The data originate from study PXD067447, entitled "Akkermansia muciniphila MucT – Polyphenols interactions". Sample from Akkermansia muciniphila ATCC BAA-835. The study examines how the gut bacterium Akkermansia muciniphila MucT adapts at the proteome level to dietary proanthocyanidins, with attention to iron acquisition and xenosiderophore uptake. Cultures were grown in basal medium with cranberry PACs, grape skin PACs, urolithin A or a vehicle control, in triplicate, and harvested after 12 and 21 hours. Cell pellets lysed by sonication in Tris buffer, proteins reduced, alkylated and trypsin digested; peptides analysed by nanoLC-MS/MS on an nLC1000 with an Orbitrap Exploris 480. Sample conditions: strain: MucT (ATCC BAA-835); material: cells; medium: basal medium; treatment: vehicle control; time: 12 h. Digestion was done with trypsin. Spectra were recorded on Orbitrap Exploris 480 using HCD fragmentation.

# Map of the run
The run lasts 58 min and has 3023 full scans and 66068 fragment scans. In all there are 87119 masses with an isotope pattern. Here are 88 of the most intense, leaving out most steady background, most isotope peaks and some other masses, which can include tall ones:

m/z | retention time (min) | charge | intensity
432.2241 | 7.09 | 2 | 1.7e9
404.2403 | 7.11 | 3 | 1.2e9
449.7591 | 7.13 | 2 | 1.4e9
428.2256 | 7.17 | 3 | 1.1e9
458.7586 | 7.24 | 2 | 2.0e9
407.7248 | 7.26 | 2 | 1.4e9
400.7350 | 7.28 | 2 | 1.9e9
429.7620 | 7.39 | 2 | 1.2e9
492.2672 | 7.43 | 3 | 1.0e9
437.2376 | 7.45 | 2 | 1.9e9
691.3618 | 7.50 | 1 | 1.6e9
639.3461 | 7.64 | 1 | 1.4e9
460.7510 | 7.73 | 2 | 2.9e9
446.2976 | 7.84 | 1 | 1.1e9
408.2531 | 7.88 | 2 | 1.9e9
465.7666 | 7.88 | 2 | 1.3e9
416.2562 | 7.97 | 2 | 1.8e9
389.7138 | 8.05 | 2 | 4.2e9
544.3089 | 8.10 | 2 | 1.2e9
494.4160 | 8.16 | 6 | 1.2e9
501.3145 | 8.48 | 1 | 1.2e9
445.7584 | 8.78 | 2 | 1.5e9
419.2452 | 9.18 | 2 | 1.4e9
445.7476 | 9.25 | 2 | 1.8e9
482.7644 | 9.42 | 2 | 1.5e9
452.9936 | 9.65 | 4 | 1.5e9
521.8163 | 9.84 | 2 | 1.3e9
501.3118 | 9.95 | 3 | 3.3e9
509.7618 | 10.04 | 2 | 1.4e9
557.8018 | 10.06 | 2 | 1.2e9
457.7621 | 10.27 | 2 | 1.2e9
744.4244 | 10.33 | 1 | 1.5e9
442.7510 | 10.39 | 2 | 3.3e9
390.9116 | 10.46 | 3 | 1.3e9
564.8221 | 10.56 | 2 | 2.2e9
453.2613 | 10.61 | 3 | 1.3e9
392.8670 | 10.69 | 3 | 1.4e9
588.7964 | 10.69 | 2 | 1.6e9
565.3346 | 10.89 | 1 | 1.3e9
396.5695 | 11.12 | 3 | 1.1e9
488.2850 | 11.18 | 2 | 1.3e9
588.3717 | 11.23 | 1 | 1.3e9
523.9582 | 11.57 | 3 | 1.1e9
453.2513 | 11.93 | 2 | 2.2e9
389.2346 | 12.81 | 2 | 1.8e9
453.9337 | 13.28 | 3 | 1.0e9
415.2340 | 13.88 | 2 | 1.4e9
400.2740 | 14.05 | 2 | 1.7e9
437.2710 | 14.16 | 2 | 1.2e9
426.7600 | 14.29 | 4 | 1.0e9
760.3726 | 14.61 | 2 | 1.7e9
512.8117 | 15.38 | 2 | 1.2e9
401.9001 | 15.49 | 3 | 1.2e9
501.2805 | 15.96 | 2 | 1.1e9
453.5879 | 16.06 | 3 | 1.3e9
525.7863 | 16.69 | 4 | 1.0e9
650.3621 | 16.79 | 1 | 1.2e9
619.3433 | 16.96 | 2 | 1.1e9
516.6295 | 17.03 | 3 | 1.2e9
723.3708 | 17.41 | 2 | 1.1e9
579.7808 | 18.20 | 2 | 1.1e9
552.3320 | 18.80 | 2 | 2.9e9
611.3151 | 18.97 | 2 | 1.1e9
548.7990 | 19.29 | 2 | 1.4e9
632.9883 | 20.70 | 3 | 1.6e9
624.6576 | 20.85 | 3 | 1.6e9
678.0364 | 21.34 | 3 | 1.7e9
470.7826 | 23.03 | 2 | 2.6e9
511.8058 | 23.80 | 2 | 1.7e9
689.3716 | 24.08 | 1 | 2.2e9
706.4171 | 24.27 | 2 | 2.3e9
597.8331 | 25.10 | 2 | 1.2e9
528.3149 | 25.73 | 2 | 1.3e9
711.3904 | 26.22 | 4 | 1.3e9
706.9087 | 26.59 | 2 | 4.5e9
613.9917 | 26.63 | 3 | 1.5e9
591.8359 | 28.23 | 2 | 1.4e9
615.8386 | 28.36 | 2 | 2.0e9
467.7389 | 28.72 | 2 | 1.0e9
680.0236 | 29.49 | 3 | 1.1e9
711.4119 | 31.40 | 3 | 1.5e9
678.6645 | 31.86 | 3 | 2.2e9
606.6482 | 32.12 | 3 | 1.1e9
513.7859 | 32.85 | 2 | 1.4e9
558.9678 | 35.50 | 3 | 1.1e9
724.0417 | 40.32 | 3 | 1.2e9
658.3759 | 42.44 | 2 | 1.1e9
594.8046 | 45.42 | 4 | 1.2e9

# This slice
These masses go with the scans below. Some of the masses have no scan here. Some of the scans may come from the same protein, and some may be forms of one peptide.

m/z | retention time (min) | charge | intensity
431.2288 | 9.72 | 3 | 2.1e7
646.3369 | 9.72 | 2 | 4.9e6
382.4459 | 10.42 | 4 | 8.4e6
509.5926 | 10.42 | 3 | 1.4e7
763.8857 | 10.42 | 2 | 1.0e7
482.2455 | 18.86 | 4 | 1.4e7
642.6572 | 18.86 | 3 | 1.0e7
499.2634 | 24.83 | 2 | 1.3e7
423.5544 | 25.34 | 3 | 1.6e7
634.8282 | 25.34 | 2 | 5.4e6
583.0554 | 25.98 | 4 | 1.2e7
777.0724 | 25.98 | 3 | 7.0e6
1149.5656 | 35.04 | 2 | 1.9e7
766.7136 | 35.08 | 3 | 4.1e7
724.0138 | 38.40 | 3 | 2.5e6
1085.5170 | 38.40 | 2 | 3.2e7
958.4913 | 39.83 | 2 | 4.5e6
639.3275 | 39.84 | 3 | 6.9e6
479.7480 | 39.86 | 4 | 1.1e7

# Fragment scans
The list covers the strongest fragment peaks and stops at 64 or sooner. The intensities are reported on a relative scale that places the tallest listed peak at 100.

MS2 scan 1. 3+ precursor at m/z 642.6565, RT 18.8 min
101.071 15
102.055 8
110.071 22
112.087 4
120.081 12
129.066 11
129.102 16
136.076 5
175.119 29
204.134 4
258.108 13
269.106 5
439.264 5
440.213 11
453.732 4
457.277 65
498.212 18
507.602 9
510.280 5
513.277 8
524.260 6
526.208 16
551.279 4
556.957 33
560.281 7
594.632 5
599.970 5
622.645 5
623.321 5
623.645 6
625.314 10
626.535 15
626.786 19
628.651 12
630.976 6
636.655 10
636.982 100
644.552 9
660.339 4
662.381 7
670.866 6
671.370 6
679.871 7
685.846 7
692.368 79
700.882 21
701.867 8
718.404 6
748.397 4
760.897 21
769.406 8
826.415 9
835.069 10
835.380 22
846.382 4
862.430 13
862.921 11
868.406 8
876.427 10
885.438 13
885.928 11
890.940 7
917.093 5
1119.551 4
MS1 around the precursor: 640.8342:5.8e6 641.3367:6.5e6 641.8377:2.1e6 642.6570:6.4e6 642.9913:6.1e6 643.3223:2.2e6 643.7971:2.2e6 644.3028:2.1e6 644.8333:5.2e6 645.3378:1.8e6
Matched peaks: 101.071 a2, 102.055 immonium E, 110.071 immonium H, 112.087 immonium R-NH3, 129.066 b2, 136.076 immonium Y, 175.119 y1, 258.108 b3, 269.106 internal MH, 453.732 y6++, 498.212 a5, 510.280 y7++, 524.260 y3, 526.208 b5, 556.957 y12+++, 599.970 y13+++, 623.645 y14+++, 636.655 prec-H2O+++, 636.982 prec-NH3+++, 692.368 y10-NH3++, 700.882 y10++, 760.897 y11-NH3++, 769.406 y11++, 826.415 y12-NH3++, 876.427 b14++, 890.940 y13-NH3++
Peptide call: GAEMHPQRIPREYWR
Match probability: 0.99
Source protein: Beta-galactosidase (Amuc_0771, B2UQ71)

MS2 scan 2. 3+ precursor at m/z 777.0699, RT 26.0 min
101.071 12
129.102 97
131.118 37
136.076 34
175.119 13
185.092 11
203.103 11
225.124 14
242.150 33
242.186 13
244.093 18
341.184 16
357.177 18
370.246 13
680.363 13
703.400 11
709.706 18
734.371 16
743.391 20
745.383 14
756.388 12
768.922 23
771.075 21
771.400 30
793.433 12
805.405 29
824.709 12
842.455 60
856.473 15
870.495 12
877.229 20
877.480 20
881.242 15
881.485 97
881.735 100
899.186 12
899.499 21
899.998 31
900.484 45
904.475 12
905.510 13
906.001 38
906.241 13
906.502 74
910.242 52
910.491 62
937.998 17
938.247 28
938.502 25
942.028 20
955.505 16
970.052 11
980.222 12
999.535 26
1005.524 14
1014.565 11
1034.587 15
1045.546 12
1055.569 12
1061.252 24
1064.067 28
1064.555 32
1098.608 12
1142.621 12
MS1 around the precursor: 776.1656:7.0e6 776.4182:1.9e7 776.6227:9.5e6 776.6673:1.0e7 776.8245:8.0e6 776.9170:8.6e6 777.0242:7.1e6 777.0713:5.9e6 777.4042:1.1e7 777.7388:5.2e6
Matched peaks: 101.071 immonium Q, 136.076 immonium Y, 175.119 y1, 185.092 b2-H2O, 203.103 b2, 242.150 internal AVA, 703.400 y12++, 709.706 y18+++, 743.391 y19+++, 768.922 y13++, 771.075 prec-H2O+++, 771.400 prec-NH3+++, 842.455 y14++, 906.502 y15++, 942.028 y16++, 999.535 y17++
Peptide call: TTEDAKFMKAQTRYLEAVAR
Match probability: 0.90
Source protein: Beta-galactosidase (Amuc_0771, B2UQ71)
Probable second peptide in the scan: LKQLTDSNIYQPDKPLEITVATDKENK/4 at m/z 776.17, with 242.186 b2, 370.246 b3, 734.371 y6, 805.405 y7, 900.484 b8, 904.475 y8, 1005.524 y9

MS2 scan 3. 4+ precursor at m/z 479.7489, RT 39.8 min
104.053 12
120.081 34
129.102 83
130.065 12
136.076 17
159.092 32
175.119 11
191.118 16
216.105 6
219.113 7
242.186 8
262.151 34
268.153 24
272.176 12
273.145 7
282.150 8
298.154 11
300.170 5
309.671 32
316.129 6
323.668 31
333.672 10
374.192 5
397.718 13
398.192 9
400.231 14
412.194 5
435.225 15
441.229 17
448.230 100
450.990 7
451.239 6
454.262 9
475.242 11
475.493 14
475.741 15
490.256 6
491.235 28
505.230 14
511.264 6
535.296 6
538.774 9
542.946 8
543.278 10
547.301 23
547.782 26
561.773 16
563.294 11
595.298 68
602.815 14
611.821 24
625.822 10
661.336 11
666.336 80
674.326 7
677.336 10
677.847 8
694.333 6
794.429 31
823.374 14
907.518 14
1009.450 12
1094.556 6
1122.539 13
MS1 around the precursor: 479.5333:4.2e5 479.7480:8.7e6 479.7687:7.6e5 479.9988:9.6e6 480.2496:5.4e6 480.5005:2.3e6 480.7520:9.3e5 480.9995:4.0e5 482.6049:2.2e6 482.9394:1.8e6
Matched peaks: 104.053 immonium M, 120.081 immonium F, 136.076 immonium Y, 159.092 immonium W, 175.119 y1, 191.118 internal AF-CO, 216.105 y3-NH3++, 219.113 internal AF, 242.186 internal LK, 262.151 y2, 272.176 internal WL-CO, 273.145 b4-H2O++, 282.150 b4++, 298.154 y4++, 300.170 internal WL, 316.129 internal EW, 333.672 y5++, 397.718 y6++, 400.231 b3, 412.194 b6++, 441.229 b10+++, 448.230 y3, 450.990 y13++++, 451.239 y13++++ 13C, 454.262 y7++, 475.242 prec-H2O++++, 475.493 prec-NH3++++, 475.741 prec-NH3++++ 13C, 490.256 b11+++, 505.230 b7++, 535.296 a4, 547.301 y8++, 561.773 b8++, 563.294 b4, 595.298 y4, 602.815 y9-H2O++, 611.821 y9++, 625.822 b9++, 661.336 b10++, 666.336 y5, 677.336 y10++, 694.333 b5, 794.429 y6, 823.374 b6, 907.518 y7, 1009.450 b7, 1122.539 b8
Peptide call: DRKYMEWLKAFWSR
Match probability: 0.99
Source protein: Beta-galactosidase (Amuc_0771, B2UQ71)

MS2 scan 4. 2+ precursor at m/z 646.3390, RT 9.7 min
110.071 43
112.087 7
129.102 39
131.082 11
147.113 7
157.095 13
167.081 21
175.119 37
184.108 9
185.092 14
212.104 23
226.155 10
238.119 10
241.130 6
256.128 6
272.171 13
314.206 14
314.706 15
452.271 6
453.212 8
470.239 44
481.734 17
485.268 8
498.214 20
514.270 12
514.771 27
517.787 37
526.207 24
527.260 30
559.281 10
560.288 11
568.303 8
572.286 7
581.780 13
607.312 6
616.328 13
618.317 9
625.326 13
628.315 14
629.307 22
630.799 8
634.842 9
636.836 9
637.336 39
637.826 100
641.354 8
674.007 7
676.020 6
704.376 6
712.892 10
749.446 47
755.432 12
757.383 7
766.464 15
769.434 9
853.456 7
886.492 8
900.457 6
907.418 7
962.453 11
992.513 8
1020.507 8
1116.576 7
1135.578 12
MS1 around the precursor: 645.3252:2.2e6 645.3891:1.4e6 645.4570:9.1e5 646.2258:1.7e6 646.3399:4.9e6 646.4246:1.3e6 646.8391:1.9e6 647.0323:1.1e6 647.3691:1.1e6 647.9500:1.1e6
Compared with scan 1, this peptide measures about 634.28 Da lighter. Recurring here: that scan's b5 and y1. Moved by the same mass, divided by the ion's charge: that scan's b14++ to 559.281 (b10++ here), y11++ to 452.271 (y7++ here).
Matched peaks: 110.071 immonium H, 112.087 immonium R-NH3, 175.119 y1, 272.171 y2, 452.271 y7++, 498.214 a5, 517.787 y8++, 526.207 b5, 559.281 b10++, 637.336 prec-H2O++, 637.826 prec-NH3++, 749.446 y6-NH3, 766.464 y6, 886.492 y7-NH3, 907.418 b8, 992.513 a9, 1020.507 b9
Peptide call: GAEMHPQRIPR
Match probability: 0.99
Source protein: Beta-galactosidase (Amuc_0771, B2UQ71)

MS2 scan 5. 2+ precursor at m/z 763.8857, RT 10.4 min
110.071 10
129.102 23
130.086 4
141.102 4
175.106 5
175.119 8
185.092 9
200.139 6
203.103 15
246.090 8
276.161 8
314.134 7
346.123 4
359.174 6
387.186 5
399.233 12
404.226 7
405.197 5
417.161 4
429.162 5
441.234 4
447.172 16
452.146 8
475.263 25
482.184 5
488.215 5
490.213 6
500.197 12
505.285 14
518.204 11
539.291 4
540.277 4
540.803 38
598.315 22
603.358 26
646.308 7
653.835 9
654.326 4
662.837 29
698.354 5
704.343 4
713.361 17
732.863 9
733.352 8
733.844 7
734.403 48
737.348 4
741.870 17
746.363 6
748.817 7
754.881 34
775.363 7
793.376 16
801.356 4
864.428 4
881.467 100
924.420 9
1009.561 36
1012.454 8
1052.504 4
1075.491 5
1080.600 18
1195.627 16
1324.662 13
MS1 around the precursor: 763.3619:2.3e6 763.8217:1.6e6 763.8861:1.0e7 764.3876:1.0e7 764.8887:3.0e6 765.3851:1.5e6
Relative to scan 2, the neutral mass is about 802.43 Da lighter. The peaks in common include that scan's b2 and y1. Shifted by that mass, divided by the ion's charge: that scan's y14++ to 441.234 (y7++ here), y15++ to 505.285 (y8++ here), y16++ to 540.803 (y9++ here), y17++ to 598.315 (y10++ here).
Matched peaks: 175.106 a2, 175.119 y1, 185.092 b2-H2O, 200.139 internal AK, 203.103 b2, 314.134 b3-H2O, 346.123 internal TED, 404.226 y3, 417.161 internal TEDA, 429.162 b4-H2O, 441.234 y7++, 447.172 b4, 475.263 y4, 490.213 a5, 500.197 b5-H2O, 505.285 y8++, 518.204 b5, 540.803 y9++, 598.315 y10++, 603.358 y5, 646.308 b6, 653.835 y11-H2O++, 654.326 y11-NH3++, 662.837 y11++, 713.361 y12++, 734.403 y6, 754.881 prec-H2O++, 775.363 b7-H2O, 793.376 b7, 881.467 y7, 924.420 b8, 1009.561 y8, 1052.504 b9, 1080.600 y9, 1195.627 y10, 1324.662 y11
Peptide call: TTEDAKFMKAQTR
Match probability: 0.99
Source protein: Beta-galactosidase (Amuc_0771, B2UQ71)

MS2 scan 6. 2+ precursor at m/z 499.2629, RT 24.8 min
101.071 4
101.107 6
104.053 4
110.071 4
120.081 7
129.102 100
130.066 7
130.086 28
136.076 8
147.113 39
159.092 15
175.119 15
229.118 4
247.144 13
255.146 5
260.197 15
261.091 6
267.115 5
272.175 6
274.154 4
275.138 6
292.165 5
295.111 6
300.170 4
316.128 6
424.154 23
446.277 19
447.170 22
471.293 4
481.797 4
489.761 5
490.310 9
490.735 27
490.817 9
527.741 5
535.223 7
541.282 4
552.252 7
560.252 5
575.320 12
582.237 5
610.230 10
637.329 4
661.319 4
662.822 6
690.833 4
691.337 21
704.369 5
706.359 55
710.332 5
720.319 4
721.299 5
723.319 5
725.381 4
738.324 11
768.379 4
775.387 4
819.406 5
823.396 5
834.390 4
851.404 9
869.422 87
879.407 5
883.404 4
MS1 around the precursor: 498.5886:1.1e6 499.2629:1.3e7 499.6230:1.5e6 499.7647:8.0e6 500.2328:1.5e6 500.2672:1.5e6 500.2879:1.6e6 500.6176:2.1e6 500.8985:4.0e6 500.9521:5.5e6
Matched peaks: 101.107 a1, 104.053 immonium M, 129.102 y1-H2O, 130.086 y1-NH3, 136.076 immonium Y, 147.113 y1, 159.092 immonium W, 260.197 y2, 261.091 internal ME, 267.115 internal YM-CO, 272.175 internal WL-CO, 274.154 b2-H2O, 275.138 b2-NH3, 292.165 b2, 295.111 internal YM, 300.170 internal WL, 316.128 internal EW, 424.154 internal YME, 446.277 y3, 447.170 internal MEW, 535.223 b4-NH3, 552.252 b4, 560.252 internal MEWL, 575.320 y4, 610.230 internal YMEW, 706.359 y5, 710.332 a5, 720.319 b5-H2O, 721.299 b5-NH3, 738.324 b5, 834.390 b6-NH3, 851.404 b6, 869.422 y6
Peptide call: KYMEWLK
Match probability: 0.99
Source protein: Beta-galactosidase (Amuc_0771, B2UQ71)

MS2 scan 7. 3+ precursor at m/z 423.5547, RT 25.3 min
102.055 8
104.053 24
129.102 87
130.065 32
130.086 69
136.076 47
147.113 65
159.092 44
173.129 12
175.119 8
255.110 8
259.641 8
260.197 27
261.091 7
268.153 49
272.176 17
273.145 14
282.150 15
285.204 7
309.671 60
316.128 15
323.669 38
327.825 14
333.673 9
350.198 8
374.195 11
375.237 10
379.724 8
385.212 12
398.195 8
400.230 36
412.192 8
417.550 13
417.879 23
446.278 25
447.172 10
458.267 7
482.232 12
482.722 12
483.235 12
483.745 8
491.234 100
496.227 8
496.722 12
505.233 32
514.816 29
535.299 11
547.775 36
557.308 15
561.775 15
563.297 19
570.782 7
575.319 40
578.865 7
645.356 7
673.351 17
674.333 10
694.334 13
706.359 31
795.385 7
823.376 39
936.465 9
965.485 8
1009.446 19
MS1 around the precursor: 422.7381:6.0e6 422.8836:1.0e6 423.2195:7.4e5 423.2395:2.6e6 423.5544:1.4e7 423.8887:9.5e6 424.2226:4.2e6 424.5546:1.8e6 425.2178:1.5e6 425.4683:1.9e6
Relative to scan 6, this peptide measures about 271.13 Da heavier. Shared peaks include that scan's y1, y2, y3, y4 and y5. Shifted by that mass: that scan's b2 to 563.297 (b4 here), b4 to 823.376 (b6 here).
Matched peaks: 102.055 immonium E, 104.053 immonium M, 129.102 y1-H2O, 130.086 y1-NH3, 136.076 immonium Y, 147.113 y1, 159.092 immonium W, 255.110 b2-NH3, 260.197 y2, 261.091 internal ME, 273.145 b4-H2O++, 282.150 b4++, 285.204 internal RK, 316.128 internal EW, 385.212 y8+++, 400.230 b3, 412.192 b6++, 417.550 prec-H2O+++, 417.879 prec-NH3+++, 446.278 y3, 447.172 internal MEW, 496.227 b7-H2O++, 496.722 b7-NH3++, 505.233 b7++, 535.299 a4, 557.308 y4-H2O, 561.775 b8++, 563.297 b4, 575.319 y4, 694.334 b5, 706.359 y5, 795.385 a6, 823.376 b6
Peptide call: DRKYMEWLK
Match probability: 0.99
Source protein: Beta-galactosidase (Amuc_0771, B2UQ71)

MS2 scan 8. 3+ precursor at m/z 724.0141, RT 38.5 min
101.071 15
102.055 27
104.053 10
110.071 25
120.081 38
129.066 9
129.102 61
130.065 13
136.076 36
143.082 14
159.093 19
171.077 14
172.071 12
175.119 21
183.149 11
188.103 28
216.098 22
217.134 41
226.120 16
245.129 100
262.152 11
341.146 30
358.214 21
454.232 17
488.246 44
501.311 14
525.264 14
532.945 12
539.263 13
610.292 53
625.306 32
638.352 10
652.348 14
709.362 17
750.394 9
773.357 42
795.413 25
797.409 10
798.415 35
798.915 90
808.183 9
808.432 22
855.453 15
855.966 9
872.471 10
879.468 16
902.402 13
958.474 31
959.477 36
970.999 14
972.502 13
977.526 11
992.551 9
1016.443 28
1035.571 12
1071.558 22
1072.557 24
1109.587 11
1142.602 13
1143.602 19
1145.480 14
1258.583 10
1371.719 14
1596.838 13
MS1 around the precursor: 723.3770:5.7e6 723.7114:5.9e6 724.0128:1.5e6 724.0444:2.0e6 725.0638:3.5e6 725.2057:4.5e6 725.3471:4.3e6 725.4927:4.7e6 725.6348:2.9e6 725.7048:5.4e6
Matched peaks: 101.071 immonium Q, 102.055 immonium E, 104.053 immonium M, 136.076 immonium Y, 172.071 b2, 175.119 y1, 610.292 y5, 773.357 y6, 902.402 y7, 1016.443 y8, 1145.480 y9, 1258.583 y10
Peptide call: NGGPILMTQLENEYGSYQR
Match probability: 0.90
Source protein: Beta-galactosidase (Amuc_0771, B2UQ71)

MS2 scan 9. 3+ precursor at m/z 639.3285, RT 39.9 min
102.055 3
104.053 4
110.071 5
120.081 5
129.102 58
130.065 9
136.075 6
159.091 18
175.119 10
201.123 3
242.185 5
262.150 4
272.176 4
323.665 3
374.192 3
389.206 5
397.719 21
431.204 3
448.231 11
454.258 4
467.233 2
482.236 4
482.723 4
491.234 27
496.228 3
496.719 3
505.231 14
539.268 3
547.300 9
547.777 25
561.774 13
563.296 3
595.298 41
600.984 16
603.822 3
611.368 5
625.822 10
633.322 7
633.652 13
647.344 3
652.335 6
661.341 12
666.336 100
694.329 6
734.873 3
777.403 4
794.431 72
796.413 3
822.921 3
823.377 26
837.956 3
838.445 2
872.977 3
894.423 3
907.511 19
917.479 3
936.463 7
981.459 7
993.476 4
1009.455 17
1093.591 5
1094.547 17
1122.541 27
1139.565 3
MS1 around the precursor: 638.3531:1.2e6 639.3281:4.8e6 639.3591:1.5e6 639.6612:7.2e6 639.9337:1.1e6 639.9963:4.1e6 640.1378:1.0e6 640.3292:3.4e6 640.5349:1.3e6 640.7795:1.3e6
The same neutral mass as scan 3, in a different charge state and at about the same time. Recurring here: scan 3's y3, y4, y5, y6, y6++, y7, y7++ and y8++.
Matched peaks: 102.055 immonium E, 104.053 immonium M, 120.081 immonium F, 136.075 immonium Y, 159.091 immonium W, 175.119 y1, 242.185 internal LK, 262.150 y2, 389.206 y6-NH3++, 397.719 y6++, 431.204 y3-NH3, 448.231 y3, 454.258 y7++, 496.228 b7-H2O++, 496.719 b7-NH3++, 505.231 b7++, 547.300 y8++, 561.774 b8++, 563.296 b4, 595.298 y4, 600.984 y13+++, 625.822 b9++, 633.322 prec-H2O+++, 633.652 prec-NH3+++, 652.335 b10-H2O++, 661.341 b10++, 666.336 y5, 694.329 b5, 734.873 b11++, 777.403 y6-NH3, 794.431 y6, 822.921 y12++, 823.377 b6, 907.511 y7, 981.459 a7, 1009.455 b7, 1093.591 y8, 1094.547 a8, 1122.541 b8
Peptide call: DRKYMEWLKAFWSR
Match probability: 0.99
Source protein: Beta-galactosidase (Amuc_0771, B2UQ71)

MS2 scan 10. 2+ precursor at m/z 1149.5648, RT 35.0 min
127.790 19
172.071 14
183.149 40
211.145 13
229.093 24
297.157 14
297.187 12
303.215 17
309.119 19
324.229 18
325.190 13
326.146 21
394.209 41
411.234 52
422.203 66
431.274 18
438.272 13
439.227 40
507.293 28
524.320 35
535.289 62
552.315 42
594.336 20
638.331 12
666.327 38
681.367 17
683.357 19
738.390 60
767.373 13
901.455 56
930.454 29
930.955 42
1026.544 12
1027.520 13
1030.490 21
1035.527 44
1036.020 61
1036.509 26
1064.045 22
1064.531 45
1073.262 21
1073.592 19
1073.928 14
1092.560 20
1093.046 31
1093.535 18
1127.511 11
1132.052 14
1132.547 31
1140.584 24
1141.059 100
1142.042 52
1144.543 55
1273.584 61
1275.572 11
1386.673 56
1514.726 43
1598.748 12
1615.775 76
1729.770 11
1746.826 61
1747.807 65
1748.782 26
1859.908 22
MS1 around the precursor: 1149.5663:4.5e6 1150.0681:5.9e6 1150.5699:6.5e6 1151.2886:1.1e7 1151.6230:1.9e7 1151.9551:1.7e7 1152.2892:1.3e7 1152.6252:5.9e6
Relative to scan 8, the neutral mass is about 128.09 Da heavier. The peaks in common include scan 8's b2. Shifted by that mass: that scan's y1 to 303.215 (y2 here), y5 to 738.390 (y6 here), y6 to 901.455 (y7 here), y7 to 1030.490 (y8 here), y8 to 1144.543 (y9 here).
Matched peaks: 172.071 b2, 183.149 internal PI-CO, 211.145 internal PI, 229.093 b3, 303.215 y2, 309.119 b4-NH3, 324.229 internal PIL, 325.190 internal GGPI, 326.146 b4, 411.234 a5, 422.203 b5-NH3, 431.274 y3, 439.227 b5, 524.320 a6, 535.289 b6-NH3, 552.315 b6, 594.336 y4, 666.327 b7-NH3, 681.367 y5, 683.357 b7, 738.390 y6, 767.373 b8-NH3, 901.455 y7, 930.454 y15++, 930.955 y15++ 13C, 1030.490 y8, 1035.527 y17++, 1036.020 y17++ 13C, 1064.045 y18++, 1127.511 y9-NH3, 1141.059 prec-NH3++, 1144.543 y9, 1273.584 y10, 1386.673 y11, 1514.726 y12, 1598.748 y13-NH3, 1615.775 y13, 1729.770 y14-NH3, 1746.826 y14, 1859.908 y15
Peptide call: NGGPILMTQLENEYGSYQRK
Match probability: 0.99
Source protein: Beta-galactosidase (Amuc_0771, B2UQ71)

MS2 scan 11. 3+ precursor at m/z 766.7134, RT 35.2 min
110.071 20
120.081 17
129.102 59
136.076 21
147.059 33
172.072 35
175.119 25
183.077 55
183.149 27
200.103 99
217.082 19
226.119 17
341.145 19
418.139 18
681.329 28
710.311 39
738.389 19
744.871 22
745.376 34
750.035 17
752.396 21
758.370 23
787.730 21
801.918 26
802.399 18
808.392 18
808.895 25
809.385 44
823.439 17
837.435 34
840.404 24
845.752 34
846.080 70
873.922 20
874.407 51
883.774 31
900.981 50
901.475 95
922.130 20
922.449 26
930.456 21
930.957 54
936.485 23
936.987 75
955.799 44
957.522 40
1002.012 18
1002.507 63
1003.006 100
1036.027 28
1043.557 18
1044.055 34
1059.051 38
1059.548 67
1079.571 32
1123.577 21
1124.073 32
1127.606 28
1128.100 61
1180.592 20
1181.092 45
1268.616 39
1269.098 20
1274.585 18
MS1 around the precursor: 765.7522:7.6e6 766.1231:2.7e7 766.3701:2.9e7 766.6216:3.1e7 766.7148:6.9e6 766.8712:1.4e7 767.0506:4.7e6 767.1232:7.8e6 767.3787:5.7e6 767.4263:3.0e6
Same neutral mass as scan 10, in a different charge state and at about the same time. Shared peaks include that scan's b2, y6 and y15++.
Matched peaks: 129.102 y1-H2O, 136.076 immonium Y, 172.072 b2, 738.389 y6, 808.392 y13++, 808.895 y13++ 13C, 873.922 y14++, 930.456 y15++, 1268.616 b12
Peptide call: NGGPILMTQLENEYGSYQRK
Match probability: 0.90
Source protein: Beta-galactosidase (Amuc_0771, B2UQ71)

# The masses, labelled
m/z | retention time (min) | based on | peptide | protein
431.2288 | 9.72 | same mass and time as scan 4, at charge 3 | GAEMHPQRIPR | Beta-galactosidase (B2UQ71)
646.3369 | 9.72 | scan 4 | GAEMHPQRIPR | Beta-galactosidase (B2UQ71)
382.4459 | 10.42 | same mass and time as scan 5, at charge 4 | TTEDAKFMKAQTR | Beta-galactosidase (B2UQ71)
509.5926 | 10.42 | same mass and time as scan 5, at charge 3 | TTEDAKFMKAQTR | Beta-galactosidase (B2UQ71)
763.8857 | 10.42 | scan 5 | TTEDAKFMKAQTR | Beta-galactosidase (B2UQ71)
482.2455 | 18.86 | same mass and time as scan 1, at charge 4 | GAEMHPQRIPREYWR | Beta-galactosidase (B2UQ71)
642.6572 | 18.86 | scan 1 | GAEMHPQRIPREYWR | Beta-galactosidase (B2UQ71)
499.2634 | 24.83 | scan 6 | KYMEWLK | Beta-galactosidase (B2UQ71)
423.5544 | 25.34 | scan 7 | DRKYMEWLK | Beta-galactosidase (B2UQ71)
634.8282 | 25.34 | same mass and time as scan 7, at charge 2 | DRKYMEWLK | Beta-galactosidase (B2UQ71)
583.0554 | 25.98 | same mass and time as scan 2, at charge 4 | TTEDAKFMKAQTRYLEAVAR | Beta-galactosidase (B2UQ71)
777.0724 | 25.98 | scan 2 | TTEDAKFMKAQTRYLEAVAR | Beta-galactosidase (B2UQ71)
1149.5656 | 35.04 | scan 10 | NGGPILMTQLENEYGSYQRK | Beta-galactosidase (B2UQ71)
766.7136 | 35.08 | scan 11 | NGGPILMTQLENEYGSYQRK | Beta-galactosidase (B2UQ71)
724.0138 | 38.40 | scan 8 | NGGPILMTQLENEYGSYQR | Beta-galactosidase (B2UQ71)
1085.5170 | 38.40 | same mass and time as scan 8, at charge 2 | NGGPILMTQLENEYGSYQR | Beta-galactosidase (B2UQ71)
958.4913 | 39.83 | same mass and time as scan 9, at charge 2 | DRKYMEWLKAFWSR | Beta-galactosidase (B2UQ71)
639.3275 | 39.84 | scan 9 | DRKYMEWLKAFWSR | Beta-galactosidase (B2UQ71)
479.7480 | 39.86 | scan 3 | DRKYMEWLKAFWSR | Beta-galactosidase (B2UQ71)

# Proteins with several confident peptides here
- Scans 1, 2, 3, 4, 5, 6, 7, 8, 9, 10 and 11: 9 peptides of Beta-galactosidase (Amuc_0771, B2UQ71). These scans cover residues 66-80, 164-183 and 192-225 of its 643 residues.